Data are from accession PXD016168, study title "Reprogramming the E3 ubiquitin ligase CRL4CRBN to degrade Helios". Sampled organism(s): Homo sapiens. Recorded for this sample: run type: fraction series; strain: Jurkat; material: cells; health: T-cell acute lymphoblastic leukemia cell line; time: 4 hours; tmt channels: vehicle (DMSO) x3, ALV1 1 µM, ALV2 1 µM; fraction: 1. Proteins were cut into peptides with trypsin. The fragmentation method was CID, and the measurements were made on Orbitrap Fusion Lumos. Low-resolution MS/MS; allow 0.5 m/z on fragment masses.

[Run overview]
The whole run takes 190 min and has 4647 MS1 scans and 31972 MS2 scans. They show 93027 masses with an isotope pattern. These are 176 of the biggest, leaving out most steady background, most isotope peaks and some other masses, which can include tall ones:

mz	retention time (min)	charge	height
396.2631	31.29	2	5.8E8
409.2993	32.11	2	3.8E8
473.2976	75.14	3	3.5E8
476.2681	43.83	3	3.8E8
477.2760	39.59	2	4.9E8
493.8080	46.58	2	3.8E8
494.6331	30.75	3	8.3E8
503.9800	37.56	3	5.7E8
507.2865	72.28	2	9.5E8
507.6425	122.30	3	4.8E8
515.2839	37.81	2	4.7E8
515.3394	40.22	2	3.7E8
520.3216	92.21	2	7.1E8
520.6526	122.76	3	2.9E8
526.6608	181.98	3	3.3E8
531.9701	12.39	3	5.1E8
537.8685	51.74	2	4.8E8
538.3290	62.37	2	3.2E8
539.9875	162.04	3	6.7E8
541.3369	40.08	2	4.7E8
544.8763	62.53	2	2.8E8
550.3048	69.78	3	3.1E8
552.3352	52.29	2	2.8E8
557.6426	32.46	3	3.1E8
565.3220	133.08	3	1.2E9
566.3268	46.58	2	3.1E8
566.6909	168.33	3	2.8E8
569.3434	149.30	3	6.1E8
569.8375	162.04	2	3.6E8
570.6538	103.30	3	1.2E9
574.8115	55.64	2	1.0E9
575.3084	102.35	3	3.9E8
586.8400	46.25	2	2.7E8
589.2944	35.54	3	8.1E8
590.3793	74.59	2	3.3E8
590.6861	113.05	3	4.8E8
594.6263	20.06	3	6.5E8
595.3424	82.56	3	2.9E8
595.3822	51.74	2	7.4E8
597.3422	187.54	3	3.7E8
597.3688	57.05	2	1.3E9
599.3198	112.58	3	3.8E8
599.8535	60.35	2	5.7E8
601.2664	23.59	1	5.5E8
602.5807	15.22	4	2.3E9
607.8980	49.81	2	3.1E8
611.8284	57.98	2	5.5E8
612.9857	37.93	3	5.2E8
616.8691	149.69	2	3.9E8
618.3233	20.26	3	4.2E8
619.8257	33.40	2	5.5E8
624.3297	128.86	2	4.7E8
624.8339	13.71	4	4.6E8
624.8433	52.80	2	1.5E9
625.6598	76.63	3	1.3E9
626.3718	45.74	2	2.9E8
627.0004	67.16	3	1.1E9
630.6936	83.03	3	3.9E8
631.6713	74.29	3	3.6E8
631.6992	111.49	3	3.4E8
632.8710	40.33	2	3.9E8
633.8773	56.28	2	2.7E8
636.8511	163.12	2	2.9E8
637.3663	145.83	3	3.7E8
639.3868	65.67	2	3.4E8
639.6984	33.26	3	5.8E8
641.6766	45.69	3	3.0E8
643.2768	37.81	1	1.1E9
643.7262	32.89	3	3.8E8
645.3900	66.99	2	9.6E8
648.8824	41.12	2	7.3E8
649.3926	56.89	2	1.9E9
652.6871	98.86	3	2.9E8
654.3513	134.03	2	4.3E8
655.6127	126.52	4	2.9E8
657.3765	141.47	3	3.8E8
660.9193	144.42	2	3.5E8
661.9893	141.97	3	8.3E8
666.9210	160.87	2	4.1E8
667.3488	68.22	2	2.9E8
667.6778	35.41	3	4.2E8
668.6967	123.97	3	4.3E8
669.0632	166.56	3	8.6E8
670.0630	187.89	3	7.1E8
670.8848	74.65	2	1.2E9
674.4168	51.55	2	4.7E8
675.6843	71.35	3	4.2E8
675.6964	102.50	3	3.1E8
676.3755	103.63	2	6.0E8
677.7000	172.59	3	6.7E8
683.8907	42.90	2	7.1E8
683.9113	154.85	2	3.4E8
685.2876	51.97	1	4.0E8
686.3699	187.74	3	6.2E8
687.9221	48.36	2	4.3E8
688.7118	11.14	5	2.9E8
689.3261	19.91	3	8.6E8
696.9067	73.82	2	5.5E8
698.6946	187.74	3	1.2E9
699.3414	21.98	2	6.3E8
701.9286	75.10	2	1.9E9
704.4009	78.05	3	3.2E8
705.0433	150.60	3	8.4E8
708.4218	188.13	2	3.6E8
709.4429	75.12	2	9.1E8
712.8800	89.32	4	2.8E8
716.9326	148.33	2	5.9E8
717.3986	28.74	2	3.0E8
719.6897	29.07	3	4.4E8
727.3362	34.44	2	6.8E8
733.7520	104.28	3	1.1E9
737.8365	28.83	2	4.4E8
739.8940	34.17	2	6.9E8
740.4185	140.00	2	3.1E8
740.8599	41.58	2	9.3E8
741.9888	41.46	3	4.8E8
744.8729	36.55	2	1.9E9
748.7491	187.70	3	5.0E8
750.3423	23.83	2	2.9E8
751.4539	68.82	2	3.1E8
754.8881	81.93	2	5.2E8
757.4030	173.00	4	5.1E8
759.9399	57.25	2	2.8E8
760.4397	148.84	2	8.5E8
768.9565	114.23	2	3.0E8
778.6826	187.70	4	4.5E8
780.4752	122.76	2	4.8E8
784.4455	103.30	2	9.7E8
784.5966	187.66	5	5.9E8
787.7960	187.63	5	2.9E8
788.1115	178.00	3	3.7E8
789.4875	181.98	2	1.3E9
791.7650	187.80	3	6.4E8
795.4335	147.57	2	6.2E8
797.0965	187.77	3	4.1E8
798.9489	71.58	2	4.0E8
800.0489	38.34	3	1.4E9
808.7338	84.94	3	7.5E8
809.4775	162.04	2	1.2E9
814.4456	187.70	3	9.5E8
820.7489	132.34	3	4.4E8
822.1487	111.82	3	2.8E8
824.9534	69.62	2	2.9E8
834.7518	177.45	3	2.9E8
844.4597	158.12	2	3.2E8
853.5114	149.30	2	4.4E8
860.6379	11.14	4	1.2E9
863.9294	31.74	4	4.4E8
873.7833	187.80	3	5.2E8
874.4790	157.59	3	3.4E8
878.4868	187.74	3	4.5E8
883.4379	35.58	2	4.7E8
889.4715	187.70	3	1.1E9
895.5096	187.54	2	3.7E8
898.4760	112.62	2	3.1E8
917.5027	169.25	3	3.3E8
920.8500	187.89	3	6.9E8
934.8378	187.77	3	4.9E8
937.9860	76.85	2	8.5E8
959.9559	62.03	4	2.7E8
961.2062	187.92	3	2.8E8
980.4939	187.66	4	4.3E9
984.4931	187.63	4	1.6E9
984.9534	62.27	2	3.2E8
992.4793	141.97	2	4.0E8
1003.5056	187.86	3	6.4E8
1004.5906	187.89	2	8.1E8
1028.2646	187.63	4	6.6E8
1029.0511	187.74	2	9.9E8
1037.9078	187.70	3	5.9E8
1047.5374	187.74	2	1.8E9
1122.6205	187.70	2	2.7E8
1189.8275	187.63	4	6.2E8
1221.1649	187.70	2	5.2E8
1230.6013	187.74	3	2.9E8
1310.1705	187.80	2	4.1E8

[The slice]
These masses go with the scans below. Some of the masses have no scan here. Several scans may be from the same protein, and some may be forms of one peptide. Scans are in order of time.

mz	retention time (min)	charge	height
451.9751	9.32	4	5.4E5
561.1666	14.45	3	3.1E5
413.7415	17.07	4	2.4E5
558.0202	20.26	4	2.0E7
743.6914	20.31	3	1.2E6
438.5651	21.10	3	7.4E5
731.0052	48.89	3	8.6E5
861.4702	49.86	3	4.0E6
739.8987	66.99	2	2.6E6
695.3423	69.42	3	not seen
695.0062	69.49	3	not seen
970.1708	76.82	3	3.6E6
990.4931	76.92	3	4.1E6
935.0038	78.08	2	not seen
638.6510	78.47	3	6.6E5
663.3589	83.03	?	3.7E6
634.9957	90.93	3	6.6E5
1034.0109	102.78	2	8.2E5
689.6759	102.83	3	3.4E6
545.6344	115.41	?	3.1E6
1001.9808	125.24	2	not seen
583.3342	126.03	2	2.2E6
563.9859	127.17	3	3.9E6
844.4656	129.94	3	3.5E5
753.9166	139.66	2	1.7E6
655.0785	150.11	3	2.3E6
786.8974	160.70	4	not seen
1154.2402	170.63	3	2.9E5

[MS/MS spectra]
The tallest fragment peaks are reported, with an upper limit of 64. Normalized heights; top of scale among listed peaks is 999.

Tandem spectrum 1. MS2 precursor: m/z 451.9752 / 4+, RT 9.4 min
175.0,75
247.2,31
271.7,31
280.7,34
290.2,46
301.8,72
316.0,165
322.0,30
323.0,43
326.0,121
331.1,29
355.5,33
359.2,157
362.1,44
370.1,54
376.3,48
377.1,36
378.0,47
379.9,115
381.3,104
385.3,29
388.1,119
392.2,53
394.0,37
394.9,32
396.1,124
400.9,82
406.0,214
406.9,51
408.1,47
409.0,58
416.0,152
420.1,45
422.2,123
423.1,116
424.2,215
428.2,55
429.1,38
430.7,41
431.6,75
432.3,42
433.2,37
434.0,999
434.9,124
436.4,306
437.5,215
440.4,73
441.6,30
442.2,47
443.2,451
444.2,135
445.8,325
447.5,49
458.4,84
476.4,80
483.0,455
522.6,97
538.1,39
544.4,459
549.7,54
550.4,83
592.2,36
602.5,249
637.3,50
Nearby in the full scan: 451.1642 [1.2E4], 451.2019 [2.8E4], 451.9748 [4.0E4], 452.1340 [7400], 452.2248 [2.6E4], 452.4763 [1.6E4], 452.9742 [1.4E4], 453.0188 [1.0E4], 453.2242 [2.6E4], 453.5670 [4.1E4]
Leading candidate: (+229.16)-ESRPSEEREWDR
Confidence: 0.80
Lower-ranked matches: another sequence or form, 0.20
From: Eukaryotic translation initiation factor 3 subunit A (EIF3A, Q14152), if the peptide is right
Fragment ions: 290.2 (y2 +DR); 476.4 (y3 +W); 381.3 (y5^2 +RE); 445.8 (y6^2 +E); 483.0 (y11^3); 359.2 (b1 +(+229.16)-E); 458.4 (b6^2); 522.6 (b7^2 +E); 544.4 (b11^3); 602.5 (y9^2 or b3)

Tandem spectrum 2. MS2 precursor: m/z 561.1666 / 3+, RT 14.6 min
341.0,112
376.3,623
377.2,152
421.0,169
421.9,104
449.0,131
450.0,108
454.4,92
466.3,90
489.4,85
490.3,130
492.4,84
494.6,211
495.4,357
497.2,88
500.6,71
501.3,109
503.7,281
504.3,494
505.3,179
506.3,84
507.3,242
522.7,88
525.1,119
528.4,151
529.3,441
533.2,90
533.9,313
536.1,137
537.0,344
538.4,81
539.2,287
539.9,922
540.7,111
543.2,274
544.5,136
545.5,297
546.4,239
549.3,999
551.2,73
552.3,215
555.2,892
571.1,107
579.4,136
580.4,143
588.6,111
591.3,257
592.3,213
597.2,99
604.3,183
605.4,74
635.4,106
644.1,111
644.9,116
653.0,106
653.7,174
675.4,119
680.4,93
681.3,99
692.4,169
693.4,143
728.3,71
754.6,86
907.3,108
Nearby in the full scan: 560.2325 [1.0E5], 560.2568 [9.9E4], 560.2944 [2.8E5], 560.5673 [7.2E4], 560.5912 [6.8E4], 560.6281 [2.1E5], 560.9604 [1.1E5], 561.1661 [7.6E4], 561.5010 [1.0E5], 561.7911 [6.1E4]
Leading candidate: unassigned

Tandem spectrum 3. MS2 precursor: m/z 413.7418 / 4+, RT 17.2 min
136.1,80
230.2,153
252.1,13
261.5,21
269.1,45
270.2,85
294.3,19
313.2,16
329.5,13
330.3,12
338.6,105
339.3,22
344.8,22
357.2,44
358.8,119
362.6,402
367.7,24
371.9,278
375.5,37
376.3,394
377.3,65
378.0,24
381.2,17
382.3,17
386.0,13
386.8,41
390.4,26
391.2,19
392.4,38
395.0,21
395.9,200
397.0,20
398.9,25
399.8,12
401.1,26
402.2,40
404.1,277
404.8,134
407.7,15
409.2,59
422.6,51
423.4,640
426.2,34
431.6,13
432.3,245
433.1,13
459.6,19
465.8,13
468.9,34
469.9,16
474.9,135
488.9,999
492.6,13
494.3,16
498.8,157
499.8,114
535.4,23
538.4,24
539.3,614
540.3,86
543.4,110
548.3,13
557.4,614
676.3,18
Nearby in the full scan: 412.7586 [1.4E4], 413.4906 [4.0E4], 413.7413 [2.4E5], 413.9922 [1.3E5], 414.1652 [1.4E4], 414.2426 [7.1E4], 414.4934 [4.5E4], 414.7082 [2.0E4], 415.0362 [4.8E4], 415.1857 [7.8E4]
Leading candidate: (+229.16)-K(+229.16)EEMHYK(+229.16)
Confidence: 0.99
From: mRNA (2'-O-methyladenosine-N(6)-)-methyltransferase (PCIF1, Q9H4Z3)
Fragment ions: 376.3 (y1 +K(+229.16)); 539.3 (y2 +Y); 338.6 (y3^2 +H); 404.1 (y4^2 +M); 468.9 (y5^2 +E); 358.8 (b2^2 +(+229.16)-K(+229.16)E); 423.4 (b3^2 +E); 488.9 (b4^2 +M); 557.4 (b5^2 +H); 371.9 (b5^3); 270.2 (y2^2 or y4^3); 136.1 (Y immonium); 377.3 (y1 iso1); 540.3 (y2 iso1)

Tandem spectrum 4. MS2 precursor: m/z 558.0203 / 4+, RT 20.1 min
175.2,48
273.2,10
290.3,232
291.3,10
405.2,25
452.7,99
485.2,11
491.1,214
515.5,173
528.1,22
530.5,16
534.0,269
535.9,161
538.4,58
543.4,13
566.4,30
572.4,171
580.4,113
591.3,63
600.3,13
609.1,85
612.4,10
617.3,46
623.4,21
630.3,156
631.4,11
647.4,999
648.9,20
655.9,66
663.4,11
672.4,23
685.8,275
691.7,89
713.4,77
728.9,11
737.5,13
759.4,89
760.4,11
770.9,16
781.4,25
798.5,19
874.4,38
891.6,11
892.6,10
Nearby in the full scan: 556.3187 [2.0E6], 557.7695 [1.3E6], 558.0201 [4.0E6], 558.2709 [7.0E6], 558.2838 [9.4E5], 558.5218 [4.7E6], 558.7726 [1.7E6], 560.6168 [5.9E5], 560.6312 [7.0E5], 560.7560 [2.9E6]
Leading candidate: (+229.16)-LGDDEDREPSLRPDDDR
Confidence: 0.99
From: Eukaryotic translation initiation factor 3 subunit A (EIF3A, Q14152)
Fragment ions: 175.2 (y1 +R); 290.3 (y2 +D); 405.2 (y3 +D); 617.3 (y5 +PD); 535.9 (y9^2); 452.7 (y11^3 +RE); 491.1 (y12^3 +D); 534.0 (y13^3 +E); 572.4 (y14^3 +D); 630.3 (b4); 759.4 (b5 +E); 874.4 (b6 +D); 580.4 (b8^2 +RE); 672.4 (b10^2 +PS); 609.1 (b14^3); 647.4 (b15^3 +D); 685.8 (b16^3 +D); 591.3 (y10-H2O^2); 515.5 (b3 or b7^2); 631.4 (b4 iso1); 760.4 (b5 iso1)

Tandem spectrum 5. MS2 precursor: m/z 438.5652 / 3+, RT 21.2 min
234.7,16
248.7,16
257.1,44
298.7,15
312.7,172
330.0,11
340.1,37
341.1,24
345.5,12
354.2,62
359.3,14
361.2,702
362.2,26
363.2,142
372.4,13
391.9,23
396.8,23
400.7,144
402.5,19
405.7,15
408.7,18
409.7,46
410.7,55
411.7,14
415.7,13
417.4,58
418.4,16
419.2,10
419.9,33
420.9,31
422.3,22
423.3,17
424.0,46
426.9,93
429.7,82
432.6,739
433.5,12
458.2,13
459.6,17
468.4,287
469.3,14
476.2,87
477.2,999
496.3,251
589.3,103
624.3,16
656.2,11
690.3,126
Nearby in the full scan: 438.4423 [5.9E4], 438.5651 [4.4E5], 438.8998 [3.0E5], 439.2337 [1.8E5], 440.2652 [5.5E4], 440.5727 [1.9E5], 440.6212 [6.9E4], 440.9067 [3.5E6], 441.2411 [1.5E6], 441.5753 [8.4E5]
Leading candidate: (+229.16)-EHQTLDWR
Confidence: 0.99
From: Programmed cell death protein 2 (PDCD2, Q16342)
Fragment ions: 361.2 (y2 +WR); 476.2 (y3 +D); 589.3 (y4 +L); 690.3 (y5 +T); 409.7 (y6^2 +Q); 496.3 (b2 +(+229.16)-EH); 312.7 (b3^2 +Q); 363.2 (b4^2 +T); 419.9 (b5^2 +L); 477.2 (b6^2 +D); 400.7 (y6-H2O^2); 354.2 (b4-H2O^2); 468.4 (b6-H2O^2 or a2); 432.6 (p-H2O^3); 362.2 (y2 iso1)

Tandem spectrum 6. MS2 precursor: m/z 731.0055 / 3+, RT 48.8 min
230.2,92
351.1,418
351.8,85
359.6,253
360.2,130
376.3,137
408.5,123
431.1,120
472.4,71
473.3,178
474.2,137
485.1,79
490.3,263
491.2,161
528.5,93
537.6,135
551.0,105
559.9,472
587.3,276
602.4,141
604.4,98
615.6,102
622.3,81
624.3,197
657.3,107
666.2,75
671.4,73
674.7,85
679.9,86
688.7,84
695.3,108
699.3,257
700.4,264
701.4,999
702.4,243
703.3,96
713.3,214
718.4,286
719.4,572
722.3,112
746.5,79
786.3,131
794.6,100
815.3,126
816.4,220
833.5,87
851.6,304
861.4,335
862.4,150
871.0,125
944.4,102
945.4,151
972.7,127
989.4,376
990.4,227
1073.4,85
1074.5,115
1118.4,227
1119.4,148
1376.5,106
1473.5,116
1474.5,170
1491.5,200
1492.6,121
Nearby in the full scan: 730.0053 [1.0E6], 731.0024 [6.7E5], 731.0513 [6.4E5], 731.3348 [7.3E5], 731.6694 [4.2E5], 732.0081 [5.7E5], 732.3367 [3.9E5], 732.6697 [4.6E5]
Leading candidate: (+229.16)-EDLNC(+57.02)QEEED(-18.01)PMNK(+229.16)
Confidence: 0.35
Lower-ranked matches: (+229.16)-EDLNC(+57.02)QEEE(-18.01)DPMNK(+229.16), 0.05; another sequence or form, 0.60
Positional isomers that this scan does not fully resolve.
From: Eukaryotic translation initiation factor 3 subunit G (EIF3G, O75821), if the peptide is right
Fragment ions for the first candidate: 376.3 (y1 +K(+229.16)); 490.3 (y2 +N); 718.4 (y4 +PM); 815.3 (y5 +D(-18.01)); 944.4 (y6 +E); 1073.4 (y7 +E); 537.6 (y7^2); 666.2 (y9^2 +QE); 587.3 (b3 +(+229.16)-EDL); 701.4 (b4 +N); 861.4 (b5 +C(+57.02)); 989.4 (b6 +Q); 1118.4 (b7 +E); 559.9 (b7^2); 624.3 (b8^2 +E); 1376.5 (b9 +E); 688.7 (b9^2); 1473.5 (b10 +D(-18.01)); 851.6 (b12^2 +PM); 472.4 (y2-H2O); 473.3 (y2-NH3); 700.4 (y4-H2O); 679.9 (b9-H2O^2); 702.4 (b4 iso1); 862.4 (b5 iso1); 990.4 (b6 iso1); 1119.4 (b7 iso1)

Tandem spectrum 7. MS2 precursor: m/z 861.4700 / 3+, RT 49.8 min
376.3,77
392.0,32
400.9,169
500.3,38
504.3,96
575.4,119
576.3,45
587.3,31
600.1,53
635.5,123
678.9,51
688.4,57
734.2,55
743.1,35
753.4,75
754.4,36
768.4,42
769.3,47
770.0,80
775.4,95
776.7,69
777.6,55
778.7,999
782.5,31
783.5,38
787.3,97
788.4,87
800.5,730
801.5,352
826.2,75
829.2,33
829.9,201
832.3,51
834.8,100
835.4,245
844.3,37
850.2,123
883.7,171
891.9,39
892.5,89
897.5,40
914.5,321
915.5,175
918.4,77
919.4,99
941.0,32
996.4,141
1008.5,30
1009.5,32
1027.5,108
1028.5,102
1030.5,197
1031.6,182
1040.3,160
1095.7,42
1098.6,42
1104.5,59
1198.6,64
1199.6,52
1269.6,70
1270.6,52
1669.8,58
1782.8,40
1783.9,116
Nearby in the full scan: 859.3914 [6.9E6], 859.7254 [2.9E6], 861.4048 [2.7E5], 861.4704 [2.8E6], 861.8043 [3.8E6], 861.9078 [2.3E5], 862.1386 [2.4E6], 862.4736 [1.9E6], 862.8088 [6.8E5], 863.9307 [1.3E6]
Leading candidate: (+229.16)-QAASTSGPTPAASQALNPQAQK(+229.16)
Confidence: 0.99
From: CREB-binding protein (CREBBP, Q92793)
Fragment ions: 376.3 (y1 +K(+229.16)); 504.3 (y2 +Q); 575.4 (y3 +A); 800.5 (y5 +PQ); 400.9 (y5^2); 914.5 (y6 +N); 1027.5 (y7 +L); 1098.6 (y8 +A); 500.3 (b3 +(+229.16)-QAA); 587.3 (b4 +S); 688.4 (b5 +T); 775.4 (b6 +S); 832.3 (b7 +G); 1030.5 (b9 +PT); 1198.6 (b11 +PA); 1269.6 (b12 +A); 635.5 (b12^2); 678.9 (b13^2 +S); 743.1 (b14^2 +Q); 778.7 (b15^2 +A); 835.4 (b16^2 +L); 1782.8 (b17 +N); 891.9 (b17^2); 1040.3 (b20^2 +PQA); 782.5 (y5-H2O); 783.5 (y5-NH3); 897.5 (y6-NH3); 576.3 (y3 iso1); 801.5 (y5 iso1); 915.5 (y6 iso1); 1199.6 (b11 iso1); 1270.6 (b12 iso1)

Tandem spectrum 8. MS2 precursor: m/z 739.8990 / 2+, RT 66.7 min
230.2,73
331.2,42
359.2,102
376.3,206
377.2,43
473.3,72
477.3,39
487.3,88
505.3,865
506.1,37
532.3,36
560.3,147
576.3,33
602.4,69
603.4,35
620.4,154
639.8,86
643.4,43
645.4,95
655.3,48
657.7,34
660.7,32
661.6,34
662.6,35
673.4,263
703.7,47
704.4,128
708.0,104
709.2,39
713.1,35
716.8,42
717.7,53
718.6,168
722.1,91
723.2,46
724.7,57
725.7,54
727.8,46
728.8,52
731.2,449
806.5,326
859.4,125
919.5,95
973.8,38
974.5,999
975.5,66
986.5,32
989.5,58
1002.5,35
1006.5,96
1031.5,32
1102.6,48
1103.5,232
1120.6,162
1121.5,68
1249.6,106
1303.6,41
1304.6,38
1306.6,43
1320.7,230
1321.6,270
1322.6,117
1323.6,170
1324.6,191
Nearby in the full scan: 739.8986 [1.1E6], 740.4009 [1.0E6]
Leading candidate: (+229.16)-ENSIWDEK(+229.16)
Confidence: 0.99
From: 1-phosphatidylinositol 4,5-bisphosphate phosphodiesterase gamma-2 (PLCG2, P16885)
Fragment ions: 376.3 (y1 +K(+229.16)); 505.3 (y2 +E); 620.4 (y3 +D); 806.5 (y4 +W); 919.5 (y5 +I); 1006.5 (y6 +S); 1120.6 (y7 +N); 359.2 (b1 +(+229.16)-E); 473.3 (b2 +N); 560.3 (b3 +S); 673.4 (b4 +I); 859.4 (b5 +W); 974.5 (b6 +D); 1103.5 (b7 +E); 487.3 (y2-H2O); 602.4 (y3-H2O); 989.5 (y6-NH3); 1102.6 (y7-H2O); 655.3 (b4-H2O); 331.2 (a1); 532.3 (a3); 731.2 (p-H2O^2); 377.2 (y1 iso1); 975.5 (b6 iso1); 1121.5 (y7 iso1)

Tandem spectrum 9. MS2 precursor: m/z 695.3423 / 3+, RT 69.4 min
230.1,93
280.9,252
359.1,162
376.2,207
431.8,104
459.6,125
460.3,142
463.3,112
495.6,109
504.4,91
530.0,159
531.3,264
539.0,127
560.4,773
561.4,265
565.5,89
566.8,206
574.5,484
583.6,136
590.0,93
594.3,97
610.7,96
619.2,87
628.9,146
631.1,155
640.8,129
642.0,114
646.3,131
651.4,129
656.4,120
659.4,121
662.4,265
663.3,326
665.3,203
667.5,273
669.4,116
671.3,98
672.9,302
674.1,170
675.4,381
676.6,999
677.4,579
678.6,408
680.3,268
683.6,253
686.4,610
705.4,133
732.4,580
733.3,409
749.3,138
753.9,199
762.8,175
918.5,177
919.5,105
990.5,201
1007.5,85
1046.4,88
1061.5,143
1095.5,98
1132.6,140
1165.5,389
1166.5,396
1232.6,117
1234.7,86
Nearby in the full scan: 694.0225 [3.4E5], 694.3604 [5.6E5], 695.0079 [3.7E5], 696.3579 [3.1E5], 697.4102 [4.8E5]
Leading candidate: (+229.16)-M(+15.99)EIDDGTSAWGDPSK(+229.16) picked at isotope +1
Confidence: 0.99
From: Trinucleotide repeat-containing gene 6A protein (TNRC6A, Q8NDV7)
Fragment ions: 376.2 (y1 +K(+229.16)); 463.3 (y2 +S); 560.4 (y3 +P); 280.9 (y3^2); 675.4 (y4 +D); 732.4 (y5 +G); 918.5 (y6 +W); 1234.7 (y10); 619.2 (b3 +(+229.16)-M(+15.99)EI); 1007.5 (b7); 504.4 (b7^2); 1165.5 (b9 +SA); 676.6 (b10^2 +W); 574.5 (b9-H2O^2); 667.5 (b10-H2O^2); 539.0 (y8^2 or b8-H2O^2); 561.4 (y3 iso1); 919.5 (y6 iso1)

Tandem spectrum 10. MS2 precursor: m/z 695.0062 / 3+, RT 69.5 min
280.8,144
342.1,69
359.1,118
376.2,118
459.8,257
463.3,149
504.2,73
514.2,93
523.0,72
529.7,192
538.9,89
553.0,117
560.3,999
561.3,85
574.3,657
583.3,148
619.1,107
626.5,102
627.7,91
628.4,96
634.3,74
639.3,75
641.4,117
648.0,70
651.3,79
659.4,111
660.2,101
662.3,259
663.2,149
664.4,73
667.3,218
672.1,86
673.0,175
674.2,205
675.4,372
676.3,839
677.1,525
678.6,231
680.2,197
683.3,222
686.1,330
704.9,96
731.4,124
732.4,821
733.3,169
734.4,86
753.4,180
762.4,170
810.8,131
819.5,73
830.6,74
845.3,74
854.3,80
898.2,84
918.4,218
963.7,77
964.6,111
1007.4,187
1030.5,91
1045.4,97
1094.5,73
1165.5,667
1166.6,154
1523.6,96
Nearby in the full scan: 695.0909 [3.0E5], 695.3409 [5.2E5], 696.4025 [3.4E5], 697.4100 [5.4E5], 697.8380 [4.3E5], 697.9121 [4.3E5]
Leading candidate: (+229.16)-M(+15.99)EIDDGTSAWGDPSK(+229.16)
Confidence: 0.99
From: Trinucleotide repeat-containing gene 6A protein (TNRC6A, Q8NDV7)
Fragment ions: 376.2 (y1 +K(+229.16)); 463.3 (y2 +S); 560.3 (y3 +P); 280.8 (y3^2); 675.4 (y4 +D); 732.4 (y5 +G); 918.4 (y6 +W); 459.8 (y6^2); 1007.4 (b7); 504.2 (b7^2); 1094.5 (b8 +S); 1165.5 (b9 +A); 583.3 (b9^2); 676.3 (b10^2 +W); 704.9 (b11^2 +G); 1523.6 (b12 +D); 762.4 (b12^2); 810.8 (b13^2 +P); 574.3 (b9-H2O^2); 753.4 (b12-H2O^2); 538.9 (y8^2 or b8-H2O^2); 854.3 (b14^2 or y14^2); 561.3 (y3 iso1); 733.3 (y5 iso1); 1166.6 (b9 iso1)

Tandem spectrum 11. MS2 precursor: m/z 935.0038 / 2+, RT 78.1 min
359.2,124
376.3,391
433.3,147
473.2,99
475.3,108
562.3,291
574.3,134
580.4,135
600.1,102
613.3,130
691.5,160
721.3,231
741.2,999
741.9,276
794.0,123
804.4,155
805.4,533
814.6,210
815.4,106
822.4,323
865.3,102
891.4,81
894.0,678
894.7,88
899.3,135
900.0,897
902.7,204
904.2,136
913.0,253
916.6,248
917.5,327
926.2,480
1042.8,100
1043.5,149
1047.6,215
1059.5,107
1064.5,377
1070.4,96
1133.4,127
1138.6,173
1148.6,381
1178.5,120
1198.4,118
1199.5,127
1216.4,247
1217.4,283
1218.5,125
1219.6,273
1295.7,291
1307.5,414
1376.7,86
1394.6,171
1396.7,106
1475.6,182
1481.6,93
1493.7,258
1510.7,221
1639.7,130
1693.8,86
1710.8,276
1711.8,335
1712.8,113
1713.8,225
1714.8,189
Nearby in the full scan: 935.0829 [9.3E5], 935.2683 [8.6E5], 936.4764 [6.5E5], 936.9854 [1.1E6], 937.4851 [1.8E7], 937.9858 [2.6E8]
Leading candidate: (+229.16)-ENTFTIENESVK(+229.16)
Confidence: 0.99
From: Elongator complex protein 2 (ELP2, Q6IA86)
Fragment ions: 376.3 (y1 +K(+229.16)); 475.3 (y2 +V); 562.3 (y3 +S); 691.5 (y4 +E); 805.4 (y5 +N); 1047.6 (y7 +IE); 1148.6 (y8 +T); 1295.7 (y9 +F); 1396.7 (y10 +T); 1510.7 (y11 +N); 359.2 (b1 +(+229.16)-E); 473.2 (b2 +N); 574.3 (b3 +T); 721.3 (b4 +F); 822.4 (b5 +T); 1064.5 (b7 +IE); 1178.5 (b8 +N); 1307.5 (b9 +E); 1394.6 (b10 +S); 1493.7 (b11 +V); 804.4 (b5-H2O); 1376.7 (b10-H2O); 1475.6 (b11-H2O); 917.5 (b6-H2O or y6-NH3); 926.2 (p-H2O^2)

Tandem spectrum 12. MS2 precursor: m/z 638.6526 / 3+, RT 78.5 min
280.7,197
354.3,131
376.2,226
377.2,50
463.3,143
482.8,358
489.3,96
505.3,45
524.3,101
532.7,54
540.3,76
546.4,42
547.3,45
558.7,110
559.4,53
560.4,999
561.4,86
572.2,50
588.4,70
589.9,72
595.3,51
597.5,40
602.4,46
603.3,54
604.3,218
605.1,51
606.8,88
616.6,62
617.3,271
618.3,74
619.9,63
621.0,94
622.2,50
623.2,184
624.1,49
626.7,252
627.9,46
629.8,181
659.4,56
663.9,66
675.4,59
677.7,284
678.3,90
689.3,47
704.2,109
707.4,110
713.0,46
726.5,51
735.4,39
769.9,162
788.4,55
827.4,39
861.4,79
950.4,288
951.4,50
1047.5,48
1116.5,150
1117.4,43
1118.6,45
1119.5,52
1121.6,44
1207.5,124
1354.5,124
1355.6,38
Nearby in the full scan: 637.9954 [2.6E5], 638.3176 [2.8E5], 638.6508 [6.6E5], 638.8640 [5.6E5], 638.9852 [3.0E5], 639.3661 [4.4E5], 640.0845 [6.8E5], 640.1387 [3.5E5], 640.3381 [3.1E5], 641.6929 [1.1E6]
Leading candidate: (+229.16)-ETYPDDPC(+57.02)FPSK(+229.16)
Confidence: 0.99
From: Structural maintenance of chromosomes flexible hinge domain-containing protein 1 (SMCHD1, A6NHR9)
Fragment ions: 376.2 (y1 +K(+229.16)); 463.3 (y2 +S); 560.4 (y3 +P); 280.7 (y3^2); 707.4 (y4 +F); 354.3 (y4^2); 482.8 (y6^2 +PC(+57.02)); 540.3 (y7^2 +D); 623.2 (b3 +(+229.16)-ETY); 950.4 (b6 +PDD); 1047.5 (b7 +P); 524.3 (b7^2); 1207.5 (b8 +C(+57.02)); 604.3 (b8^2); 1354.5 (b9 +F); 677.7 (b9^2); 726.5 (b10^2 +P); 769.9 (b11^2 +S); 689.3 (y4-H2O); 377.2 (y1 iso1); 561.4 (y3 iso1); 624.1 (b3 iso1); 951.4 (b6 iso1); 1355.6 (b9 iso1)

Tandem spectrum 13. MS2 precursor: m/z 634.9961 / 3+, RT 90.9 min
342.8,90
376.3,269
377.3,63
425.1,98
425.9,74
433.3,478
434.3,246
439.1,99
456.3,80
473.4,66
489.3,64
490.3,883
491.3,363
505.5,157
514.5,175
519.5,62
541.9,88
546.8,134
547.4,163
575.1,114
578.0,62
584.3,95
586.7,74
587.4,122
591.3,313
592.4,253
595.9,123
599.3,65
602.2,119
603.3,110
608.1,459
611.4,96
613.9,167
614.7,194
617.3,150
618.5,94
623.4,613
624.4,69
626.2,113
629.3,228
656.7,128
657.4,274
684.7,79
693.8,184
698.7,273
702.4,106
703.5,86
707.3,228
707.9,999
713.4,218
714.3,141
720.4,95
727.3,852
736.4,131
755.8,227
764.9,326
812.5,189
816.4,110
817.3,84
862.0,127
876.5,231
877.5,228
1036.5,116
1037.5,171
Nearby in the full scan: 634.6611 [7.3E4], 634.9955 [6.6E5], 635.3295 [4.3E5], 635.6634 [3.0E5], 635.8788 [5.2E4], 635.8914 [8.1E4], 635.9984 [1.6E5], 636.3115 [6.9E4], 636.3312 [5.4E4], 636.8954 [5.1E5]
Leading candidate: (+229.16)-LLQEYC(+57.02)M(+15.99)ETGGK(+229.16)
Confidence: 0.99
From: 1-phosphatidylinositol 4,5-bisphosphate phosphodiesterase gamma-2 (PLCG2, P16885)
Fragment ions: 376.3 (y1 +K(+229.16)); 433.3 (y2 +G); 490.3 (y3 +G); 591.3 (y4 +T); 720.4 (y5 +E); 514.5 (y7^2 +C(+57.02)M(+15.99)); 595.9 (y8^2 +Y); 456.3 (b2 +(+229.16)-LL); 584.3 (b3 +Q); 713.4 (b4 +E); 876.5 (b5 +Y); 1036.5 (b6 +C(+57.02)); 707.3 (b9^2 +M(+15.99)ET); 702.4 (y5-H2O); 586.7 (y8-H2O^2); 629.3 (p-H2O^3); 377.3 (y1 iso1); 491.3 (y3 iso1)

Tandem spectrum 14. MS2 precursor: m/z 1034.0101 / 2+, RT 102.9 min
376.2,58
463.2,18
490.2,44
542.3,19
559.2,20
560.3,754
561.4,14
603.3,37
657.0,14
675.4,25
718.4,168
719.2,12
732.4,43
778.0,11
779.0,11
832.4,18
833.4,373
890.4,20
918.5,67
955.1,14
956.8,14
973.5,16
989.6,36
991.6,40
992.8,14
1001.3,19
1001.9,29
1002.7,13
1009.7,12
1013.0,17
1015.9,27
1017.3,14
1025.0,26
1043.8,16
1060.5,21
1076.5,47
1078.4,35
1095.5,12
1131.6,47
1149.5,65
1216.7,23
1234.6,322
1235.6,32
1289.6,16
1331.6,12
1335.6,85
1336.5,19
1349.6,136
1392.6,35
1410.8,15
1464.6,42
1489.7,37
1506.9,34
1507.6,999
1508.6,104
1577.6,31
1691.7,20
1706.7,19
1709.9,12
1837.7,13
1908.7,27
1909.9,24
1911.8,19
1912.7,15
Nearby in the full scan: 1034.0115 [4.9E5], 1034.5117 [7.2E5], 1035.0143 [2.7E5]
Compared with scan 10, the neutral mass is about 15.99 Da lighter. Recurring here: that scan's y1, y2, y3, y4, y5 and y6. Shifted by that mass: scan 10's b7 to 991.6, b8 to 1078.4, b9 to 1149.5, b12 to 1507.6.
Leading candidate: (+229.16)-MEIDDGTSAWGDPSK(+229.16)
Confidence: 0.99
From: Trinucleotide repeat-containing gene 6A protein (TNRC6A, Q8NDV7)
Fragment ions: 376.2 (y1 +K(+229.16)); 463.2 (y2 +S); 560.3 (y3 +P); 675.4 (y4 +D); 732.4 (y5 +G); 918.5 (y6 +W); 989.6 (y7 +A); 1076.5 (y8 +S); 1234.6 (y10 +GT); 1349.6 (y11 +D); 1464.6 (y12 +D); 1577.6 (y13 +I); 490.2 (b2 +(+229.16)-ME); 603.3 (b3 +I); 718.4 (b4 +D); 833.4 (b5 +D); 890.4 (b6 +G); 991.6 (b7 +T); 1078.4 (b8 +S); 1149.5 (b9 +A); 1335.6 (b10 +W); 1392.6 (b11 +G); 1507.6 (b12 +D); 1691.7 (b14 +PS); 1216.7 (y10-H2O); 1060.5 (b8-H2O); 1131.6 (b9-H2O); 1489.7 (b12-H2O); 1025.0 (p-H2O^2); 561.4 (y3 iso1); 992.8 (b7 iso1); 1235.6 (y10 iso1); 1336.5 (b10 iso1); 1508.6 (b12 iso1)

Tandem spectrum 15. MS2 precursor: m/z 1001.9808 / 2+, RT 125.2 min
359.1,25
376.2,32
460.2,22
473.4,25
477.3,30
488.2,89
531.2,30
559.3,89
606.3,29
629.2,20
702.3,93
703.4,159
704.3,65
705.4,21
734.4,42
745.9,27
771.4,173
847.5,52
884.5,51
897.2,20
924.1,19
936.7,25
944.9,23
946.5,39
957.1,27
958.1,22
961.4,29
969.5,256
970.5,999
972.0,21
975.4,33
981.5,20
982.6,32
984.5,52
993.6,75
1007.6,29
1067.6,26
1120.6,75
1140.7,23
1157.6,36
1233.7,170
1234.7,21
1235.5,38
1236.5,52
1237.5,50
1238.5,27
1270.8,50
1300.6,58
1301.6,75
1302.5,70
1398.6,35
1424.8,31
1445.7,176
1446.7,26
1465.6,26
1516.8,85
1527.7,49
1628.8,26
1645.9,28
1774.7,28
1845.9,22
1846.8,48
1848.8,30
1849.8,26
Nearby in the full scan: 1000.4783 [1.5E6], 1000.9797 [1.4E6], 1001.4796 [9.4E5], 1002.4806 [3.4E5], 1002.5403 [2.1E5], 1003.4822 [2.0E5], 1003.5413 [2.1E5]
Leading candidate: no reliable match

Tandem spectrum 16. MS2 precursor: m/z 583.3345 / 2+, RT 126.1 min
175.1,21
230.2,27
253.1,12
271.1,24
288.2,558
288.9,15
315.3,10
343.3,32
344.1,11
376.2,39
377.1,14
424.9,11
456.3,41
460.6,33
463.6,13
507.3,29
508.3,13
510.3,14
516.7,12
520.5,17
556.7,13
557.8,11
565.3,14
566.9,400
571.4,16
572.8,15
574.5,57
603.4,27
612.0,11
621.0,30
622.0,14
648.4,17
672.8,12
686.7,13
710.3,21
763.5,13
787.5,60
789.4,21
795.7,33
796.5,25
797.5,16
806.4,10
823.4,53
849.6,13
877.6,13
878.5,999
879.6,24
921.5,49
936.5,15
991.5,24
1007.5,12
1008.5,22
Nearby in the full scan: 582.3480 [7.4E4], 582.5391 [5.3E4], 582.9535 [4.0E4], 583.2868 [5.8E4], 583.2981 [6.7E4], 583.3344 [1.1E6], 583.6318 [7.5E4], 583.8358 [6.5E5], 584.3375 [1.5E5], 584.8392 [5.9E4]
Leading candidate: (+229.16)-ILFC(+57.02)DLR
Confidence: 0.95
From: RAB6A-GEF complex partner protein 2 (RGP1, Q92546)
Fragment ions: 175.1 (y1 +R); 288.2 (y2 +L); 710.3 (y5 +FC(+57.02)D); 823.4 (y6 +L); 343.3 (b1 +(+229.16)-I); 456.3 (b2 +L); 603.4 (b3 +F); 878.5 (b5 +C(+57.02)D); 991.5 (b6 +L); 271.1 (y2-NH3); 574.5 (p-H2O^2); 879.6 (b5 iso1)

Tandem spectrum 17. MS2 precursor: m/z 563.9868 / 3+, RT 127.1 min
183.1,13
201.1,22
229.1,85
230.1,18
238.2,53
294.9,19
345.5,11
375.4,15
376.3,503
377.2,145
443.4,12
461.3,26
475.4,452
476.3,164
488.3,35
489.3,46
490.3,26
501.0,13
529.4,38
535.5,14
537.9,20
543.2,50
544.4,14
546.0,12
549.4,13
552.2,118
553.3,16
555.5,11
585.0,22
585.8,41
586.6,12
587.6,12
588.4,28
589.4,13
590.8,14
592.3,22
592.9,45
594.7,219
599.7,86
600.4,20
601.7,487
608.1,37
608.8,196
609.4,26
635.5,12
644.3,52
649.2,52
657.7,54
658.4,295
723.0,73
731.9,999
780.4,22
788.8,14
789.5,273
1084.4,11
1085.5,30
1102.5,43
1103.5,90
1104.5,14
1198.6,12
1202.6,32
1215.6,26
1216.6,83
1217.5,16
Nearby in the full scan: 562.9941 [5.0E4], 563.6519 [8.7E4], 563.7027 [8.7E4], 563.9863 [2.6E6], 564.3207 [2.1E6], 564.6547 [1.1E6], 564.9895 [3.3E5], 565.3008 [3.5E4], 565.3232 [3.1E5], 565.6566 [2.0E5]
Leading candidate: IDFLPHYDTLVK(+229.16)
Confidence: 0.99
From: Structural maintenance of chromosomes flexible hinge domain-containing protein 1 (SMCHD1, A6NHR9)
Fragment ions: 376.3 (y1 +K(+229.16)); 475.4 (y2 +V); 238.2 (y2^2); 588.4 (y3 +L); 601.7 (y8^2); 731.9 (y10^2 +FL); 229.1 (b2 +ID); 489.3 (b4 +FL); 1102.5 (b9); 552.2 (b9^2); 1215.6 (b10 +L); 608.8 (b10^2); 201.1 (a2); 461.3 (a4); 599.7 (b10-H2O^2 or b10-NH3^2); 377.2 (y1 iso1); 476.3 (y2 iso1); 589.4 (y3 iso1)

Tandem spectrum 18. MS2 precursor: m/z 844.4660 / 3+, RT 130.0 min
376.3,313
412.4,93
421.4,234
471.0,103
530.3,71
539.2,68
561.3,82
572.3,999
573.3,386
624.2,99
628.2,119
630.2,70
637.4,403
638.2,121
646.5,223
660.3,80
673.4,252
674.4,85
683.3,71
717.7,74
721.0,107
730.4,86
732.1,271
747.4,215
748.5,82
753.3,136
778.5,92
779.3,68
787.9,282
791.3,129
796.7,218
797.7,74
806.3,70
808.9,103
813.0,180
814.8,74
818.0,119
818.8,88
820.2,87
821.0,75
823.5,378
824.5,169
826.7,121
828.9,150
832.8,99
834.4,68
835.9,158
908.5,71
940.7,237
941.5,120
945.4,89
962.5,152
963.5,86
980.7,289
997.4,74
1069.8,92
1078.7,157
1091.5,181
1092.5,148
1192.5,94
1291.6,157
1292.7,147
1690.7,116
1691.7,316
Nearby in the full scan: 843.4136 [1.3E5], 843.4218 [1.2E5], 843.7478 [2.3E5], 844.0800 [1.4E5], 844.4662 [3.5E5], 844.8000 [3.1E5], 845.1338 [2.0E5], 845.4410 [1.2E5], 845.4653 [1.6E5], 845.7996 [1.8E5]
Leading candidate: (+229.16)-SLMSVSGAETVNGEVPATPVK(+229.16)
Confidence: 0.99
From: RELT-like protein 1 (RELL1, Q8IUW5)
Fragment ions: 376.3 (y1 +K(+229.16)); 572.3 (y3 +PV); 673.4 (y4 +T); 421.4 (y6^2 +PA); 940.7 (y7 +V); 471.0 (y7^2); 721.0 (y12^2); 821.0 (y14^2 +AE); 561.3 (b3 +(+229.16)-SLM); 747.4 (b5 +SV); 834.4 (b6 +S); 962.5 (b8 +GA); 1091.5 (b9 +E); 1192.5 (b10 +T); 1291.6 (b11 +V); 646.5 (b11^2); 732.1 (b13^2 +NG); 796.7 (b14^2 +E); 1690.7 (b15 +V); 980.7 (b18^2 +PAT); 1078.7 (b20^2 +PV); 823.5 (y6-H2O); 630.2 (b4-H2O); 637.4 (b11-H2O^2); 806.3 (a6); 1069.8 (b20-H2O^2 or y8); 573.3 (y3 iso1); 674.4 (y4 iso1); 748.5 (b5 iso1); 824.5 (y6-H2O iso1); 941.5 (y7 iso1); 963.5 (b8 iso1); 1092.5 (b9 iso1); 1292.7 (b11 iso1)

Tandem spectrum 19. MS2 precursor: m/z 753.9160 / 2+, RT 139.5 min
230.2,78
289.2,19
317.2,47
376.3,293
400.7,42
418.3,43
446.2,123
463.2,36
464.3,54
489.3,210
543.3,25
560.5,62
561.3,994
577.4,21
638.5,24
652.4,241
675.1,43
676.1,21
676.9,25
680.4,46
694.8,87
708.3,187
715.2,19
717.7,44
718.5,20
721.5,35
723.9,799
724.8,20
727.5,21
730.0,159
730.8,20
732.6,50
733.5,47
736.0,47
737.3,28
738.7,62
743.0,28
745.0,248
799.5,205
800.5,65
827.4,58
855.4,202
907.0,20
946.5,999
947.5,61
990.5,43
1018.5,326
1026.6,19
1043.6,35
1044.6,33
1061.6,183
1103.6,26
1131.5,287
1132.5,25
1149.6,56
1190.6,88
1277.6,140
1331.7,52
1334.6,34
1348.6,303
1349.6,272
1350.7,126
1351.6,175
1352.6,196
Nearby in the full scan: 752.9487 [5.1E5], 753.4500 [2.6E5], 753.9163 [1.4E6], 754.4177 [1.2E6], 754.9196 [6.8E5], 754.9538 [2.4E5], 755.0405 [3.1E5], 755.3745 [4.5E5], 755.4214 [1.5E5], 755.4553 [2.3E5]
Leading candidate: (+229.16)-SEDFFYIK(+229.16)
Confidence: 0.99
From: Leucine zipper putative tumor suppressor 1 (LZTS1, Q9Y250)
Fragment ions: 376.3 (y1 +K(+229.16)); 489.3 (y2 +I); 652.4 (y3 +Y); 799.5 (y4 +F); 946.5 (y5 +F); 1061.6 (y6 +D); 1190.6 (y7 +E); 317.2 (b1 +(+229.16)-S); 446.2 (b2 +E); 561.3 (b3 +D); 708.3 (b4 +F); 855.4 (b5 +F); 1018.5 (b6 +Y); 1131.5 (b7 +I); 1043.6 (y6-H2O); 543.3 (b3-H2O); 289.2 (a1); 418.3 (a2); 680.4 (a4); 827.4 (a5); 990.5 (a6); 1103.6 (a7); 745.0 (p-H2O^2); 800.5 (y4 iso1); 947.5 (y5 iso1); 1132.5 (b7 iso1)

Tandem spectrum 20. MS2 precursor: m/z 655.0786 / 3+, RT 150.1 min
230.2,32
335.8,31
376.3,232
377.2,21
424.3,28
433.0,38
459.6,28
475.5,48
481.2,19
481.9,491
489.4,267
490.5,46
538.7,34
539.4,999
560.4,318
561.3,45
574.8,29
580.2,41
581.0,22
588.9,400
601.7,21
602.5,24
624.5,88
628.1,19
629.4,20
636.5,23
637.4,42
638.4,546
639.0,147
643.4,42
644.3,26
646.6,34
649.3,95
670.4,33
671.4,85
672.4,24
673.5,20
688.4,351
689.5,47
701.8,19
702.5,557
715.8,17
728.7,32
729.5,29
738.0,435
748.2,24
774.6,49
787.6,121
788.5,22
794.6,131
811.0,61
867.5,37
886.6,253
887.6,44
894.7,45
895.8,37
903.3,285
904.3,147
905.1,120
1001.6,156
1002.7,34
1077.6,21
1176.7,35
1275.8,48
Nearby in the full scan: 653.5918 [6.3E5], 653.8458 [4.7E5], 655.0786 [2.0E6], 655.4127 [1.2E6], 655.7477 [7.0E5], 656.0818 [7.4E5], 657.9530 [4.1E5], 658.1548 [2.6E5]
Leading candidate: (+229.16)-IK(+229.16)FDDVVQAIK(+229.16)
Confidence: 0.99
From: 1-phosphatidylinositol 4,5-bisphosphate phosphodiesterase gamma-2 (PLCG2, P16885)
Fragment ions: 376.3 (y1 +K(+229.16)); 489.4 (y2 +I); 560.4 (y3 +A); 688.4 (y4 +Q); 787.6 (y5 +V); 886.6 (y6 +V); 1001.6 (y7 +D); 811.0 (y10^2 +K(+229.16)FD); 424.3 (b3^2 +(+229.16)-IK(+229.16)F); 481.9 (b4^2 +D); 1077.6 (b5 +D); 539.4 (b5^2); 1176.7 (b6 +V); 588.9 (b6^2); 1275.8 (b7 +V); 638.4 (b7^2); 702.5 (b8^2 +Q); 738.0 (b9^2 +A); 794.6 (b10^2 +I); 671.4 (y4-NH3); 649.3 (p-H2O^3); 377.2 (y1 iso1); 490.5 (y2 iso1); 561.3 (y3 iso1); 689.5 (y4 iso1); 788.5 (y5 iso1); 887.6 (y6 iso1); 1002.7 (y7 iso1)

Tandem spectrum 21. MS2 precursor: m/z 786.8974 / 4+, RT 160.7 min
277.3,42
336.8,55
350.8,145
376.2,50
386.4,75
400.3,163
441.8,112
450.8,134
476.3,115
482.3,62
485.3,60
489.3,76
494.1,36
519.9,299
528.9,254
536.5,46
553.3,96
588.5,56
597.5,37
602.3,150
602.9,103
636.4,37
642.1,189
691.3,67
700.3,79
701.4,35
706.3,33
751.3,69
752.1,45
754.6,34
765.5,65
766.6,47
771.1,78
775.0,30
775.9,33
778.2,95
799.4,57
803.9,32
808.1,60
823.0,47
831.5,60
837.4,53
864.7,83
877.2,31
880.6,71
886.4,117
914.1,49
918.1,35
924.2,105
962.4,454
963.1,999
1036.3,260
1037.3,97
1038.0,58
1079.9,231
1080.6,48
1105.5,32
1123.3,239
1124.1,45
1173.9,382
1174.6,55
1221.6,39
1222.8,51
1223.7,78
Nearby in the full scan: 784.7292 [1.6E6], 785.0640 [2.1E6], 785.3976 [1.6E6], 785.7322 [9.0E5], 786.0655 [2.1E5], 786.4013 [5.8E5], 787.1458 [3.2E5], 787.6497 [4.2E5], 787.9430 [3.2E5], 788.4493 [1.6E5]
Leading candidate: (+229.16)-DHAFVTSSFPVILSIEEHC(+57.02)SVEQQR
Confidence: 0.99
From: 1-phosphatidylinositol 4,5-bisphosphate phosphodiesterase gamma-2 (PLCG2, P16885)
Fragment ions: 751.3 (y12^2); 808.1 (y13^2 +L); 864.7 (y14^2 +I); 962.4 (y16^2 +PV); 1036.3 (y17^2 +F); 1079.9 (y18^2 +S); 1123.3 (y19^2 +S); 1173.9 (y20^2 +T); 482.3 (b2 +(+229.16)-DH); 553.3 (b3 +A); 277.3 (b3^2); 700.3 (b4 +F); 350.8 (b4^2); 799.4 (b5 +V); 400.3 (b5^2); 450.8 (b6^2 +T); 1221.6 (b9 +SSF); 642.1 (y16^3 or y5-NH3); 701.4 (b4 iso1)

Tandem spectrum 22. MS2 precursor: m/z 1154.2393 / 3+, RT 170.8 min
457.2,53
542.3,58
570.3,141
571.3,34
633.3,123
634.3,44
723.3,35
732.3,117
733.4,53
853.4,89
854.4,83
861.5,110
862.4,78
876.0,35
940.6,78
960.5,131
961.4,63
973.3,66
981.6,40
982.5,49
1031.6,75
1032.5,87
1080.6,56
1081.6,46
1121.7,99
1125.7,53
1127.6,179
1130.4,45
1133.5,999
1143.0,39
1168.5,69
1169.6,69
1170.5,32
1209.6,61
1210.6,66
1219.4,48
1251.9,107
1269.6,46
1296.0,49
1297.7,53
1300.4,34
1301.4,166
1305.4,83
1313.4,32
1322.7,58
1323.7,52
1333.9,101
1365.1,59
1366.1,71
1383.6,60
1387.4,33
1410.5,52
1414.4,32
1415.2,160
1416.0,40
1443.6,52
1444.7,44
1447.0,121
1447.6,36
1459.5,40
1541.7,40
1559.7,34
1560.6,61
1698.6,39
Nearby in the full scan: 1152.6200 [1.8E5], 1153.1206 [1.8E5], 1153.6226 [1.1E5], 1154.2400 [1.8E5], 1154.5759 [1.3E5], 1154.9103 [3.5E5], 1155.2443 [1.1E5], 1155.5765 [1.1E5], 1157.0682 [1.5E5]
Leading candidate: (+229.16)-LNIPADQVELSMGM(+15.99)SADFQHAVEVGSTNVR
Confidence: 0.65
Lower-ranked matches: (+229.16)-LNIPADQVELSM(+15.99)GMSADFQHAVEVGSTNVR, 0.35
Positional isomers that this scan does not fully resolve.
From: Pyridoxal phosphate homeostasis protein (PLPBP, O94903)
Fragment ions for the first candidate: 633.3 (y6); 732.3 (y7 +V); 861.5 (y8 +E); 960.5 (y9 +V); 1031.6 (y10 +A); 1168.5 (y11 +H); 1443.6 (y13 +FQ); 1559.7 (y29^2); 457.2 (b2 +(+229.16)-LN); 570.3 (b3 +I); 853.4 (b6 +PAD); 981.6 (b7 +Q); 1080.6 (b8 +V); 1209.6 (b9 +E); 1322.7 (b10 +L); 1365.1 (b23^2); 1541.7 (y14-NH3); 542.3 (a3); 571.3 (b3 iso1); 634.3 (y6 iso1); 733.4 (y7 iso1); 862.4 (y8 iso1); 961.4 (y9 iso1); 1081.6 (b8 iso1); 1323.7 (b10 iso1); 1444.7 (y13 iso1)

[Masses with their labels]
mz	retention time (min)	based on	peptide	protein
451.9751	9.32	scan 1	(+229.16)-ESRPSEEREWDR (uncertain)	EIF3A, if the peptide is right
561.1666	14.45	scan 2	unknown	-
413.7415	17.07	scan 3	(+229.16)-K(+229.16)EEMHYK(+229.16)	PCIF1
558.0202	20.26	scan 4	(+229.16)-LGDDEDREPSLRPDDDR	EIF3A
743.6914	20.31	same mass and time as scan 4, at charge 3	(+229.16)-LGDDEDREPSLRPDDDR	EIF3A
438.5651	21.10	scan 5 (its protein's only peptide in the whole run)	(+229.16)-EHQTLDWR	PDCD2 (rests on one peptide)
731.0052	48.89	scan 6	(+229.16)-EDLNC(+57.02)QEEED(-18.01)PMNK(+229.16) (only a guess)	EIF3G, if the peptide is right
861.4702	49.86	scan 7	(+229.16)-QAASTSGPTPAASQALNPQAQK(+229.16)	CREBBP
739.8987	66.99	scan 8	(+229.16)-ENSIWDEK(+229.16)	PLCG2
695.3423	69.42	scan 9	(+229.16)-M(+15.99)EIDDGTSAWGDPSK(+229.16) picked at isotope +1	TNRC6A
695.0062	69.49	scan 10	(+229.16)-M(+15.99)EIDDGTSAWGDPSK(+229.16)	TNRC6A
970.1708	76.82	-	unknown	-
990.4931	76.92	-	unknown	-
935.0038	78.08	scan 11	(+229.16)-ENTFTIENESVK(+229.16)	ELP2
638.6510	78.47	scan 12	(+229.16)-ETYPDDPC(+57.02)FPSK(+229.16)	SMCHD1
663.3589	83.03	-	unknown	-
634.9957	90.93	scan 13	(+229.16)-LLQEYC(+57.02)M(+15.99)ETGGK(+229.16)	PLCG2
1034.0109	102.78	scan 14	(+229.16)-MEIDDGTSAWGDPSK(+229.16)	TNRC6A
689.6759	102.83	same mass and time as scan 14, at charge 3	(+229.16)-MEIDDGTSAWGDPSK(+229.16)	TNRC6A
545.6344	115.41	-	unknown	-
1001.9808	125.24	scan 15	unknown	-
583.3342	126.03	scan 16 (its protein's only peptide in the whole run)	(+229.16)-ILFC(+57.02)DLR	RGP1 (rests on one peptide)
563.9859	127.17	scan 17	IDFLPHYDTLVK(+229.16)	SMCHD1
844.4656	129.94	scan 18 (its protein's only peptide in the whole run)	(+229.16)-SLMSVSGAETVNGEVPATPVK(+229.16)	RELL1 (rests on one peptide)
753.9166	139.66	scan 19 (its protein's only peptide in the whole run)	(+229.16)-SEDFFYIK(+229.16)	LZTS1 (rests on one peptide)
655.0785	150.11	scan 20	(+229.16)-IK(+229.16)FDDVVQAIK(+229.16)	PLCG2
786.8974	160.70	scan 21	(+229.16)-DHAFVTSSFPVILSIEEHC(+57.02)SVEQQR	PLCG2
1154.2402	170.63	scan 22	(+229.16)-LNIPADQVELSMGM(+15.99)SADFQHAVEVGSTNVR (site uncertain)	PLPBP

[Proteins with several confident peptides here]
- Scans 8, 13, 20 and 21: 4 peptides of 1-phosphatidylinositol 4,5-bisphosphate phosphodiesterase gamma-2 (PLCG2, P16885). These scans cover residues 298-305, 380-415 and 546-557 of its 1265 residues.
- Scans 12 and 17: 2 peptides of Structural maintenance of chromosomes flexible hinge domain-containing protein 1 (SMCHD1, A6NHR9). These scans cover residues 115-126 and 437-448 of its 2005 residues.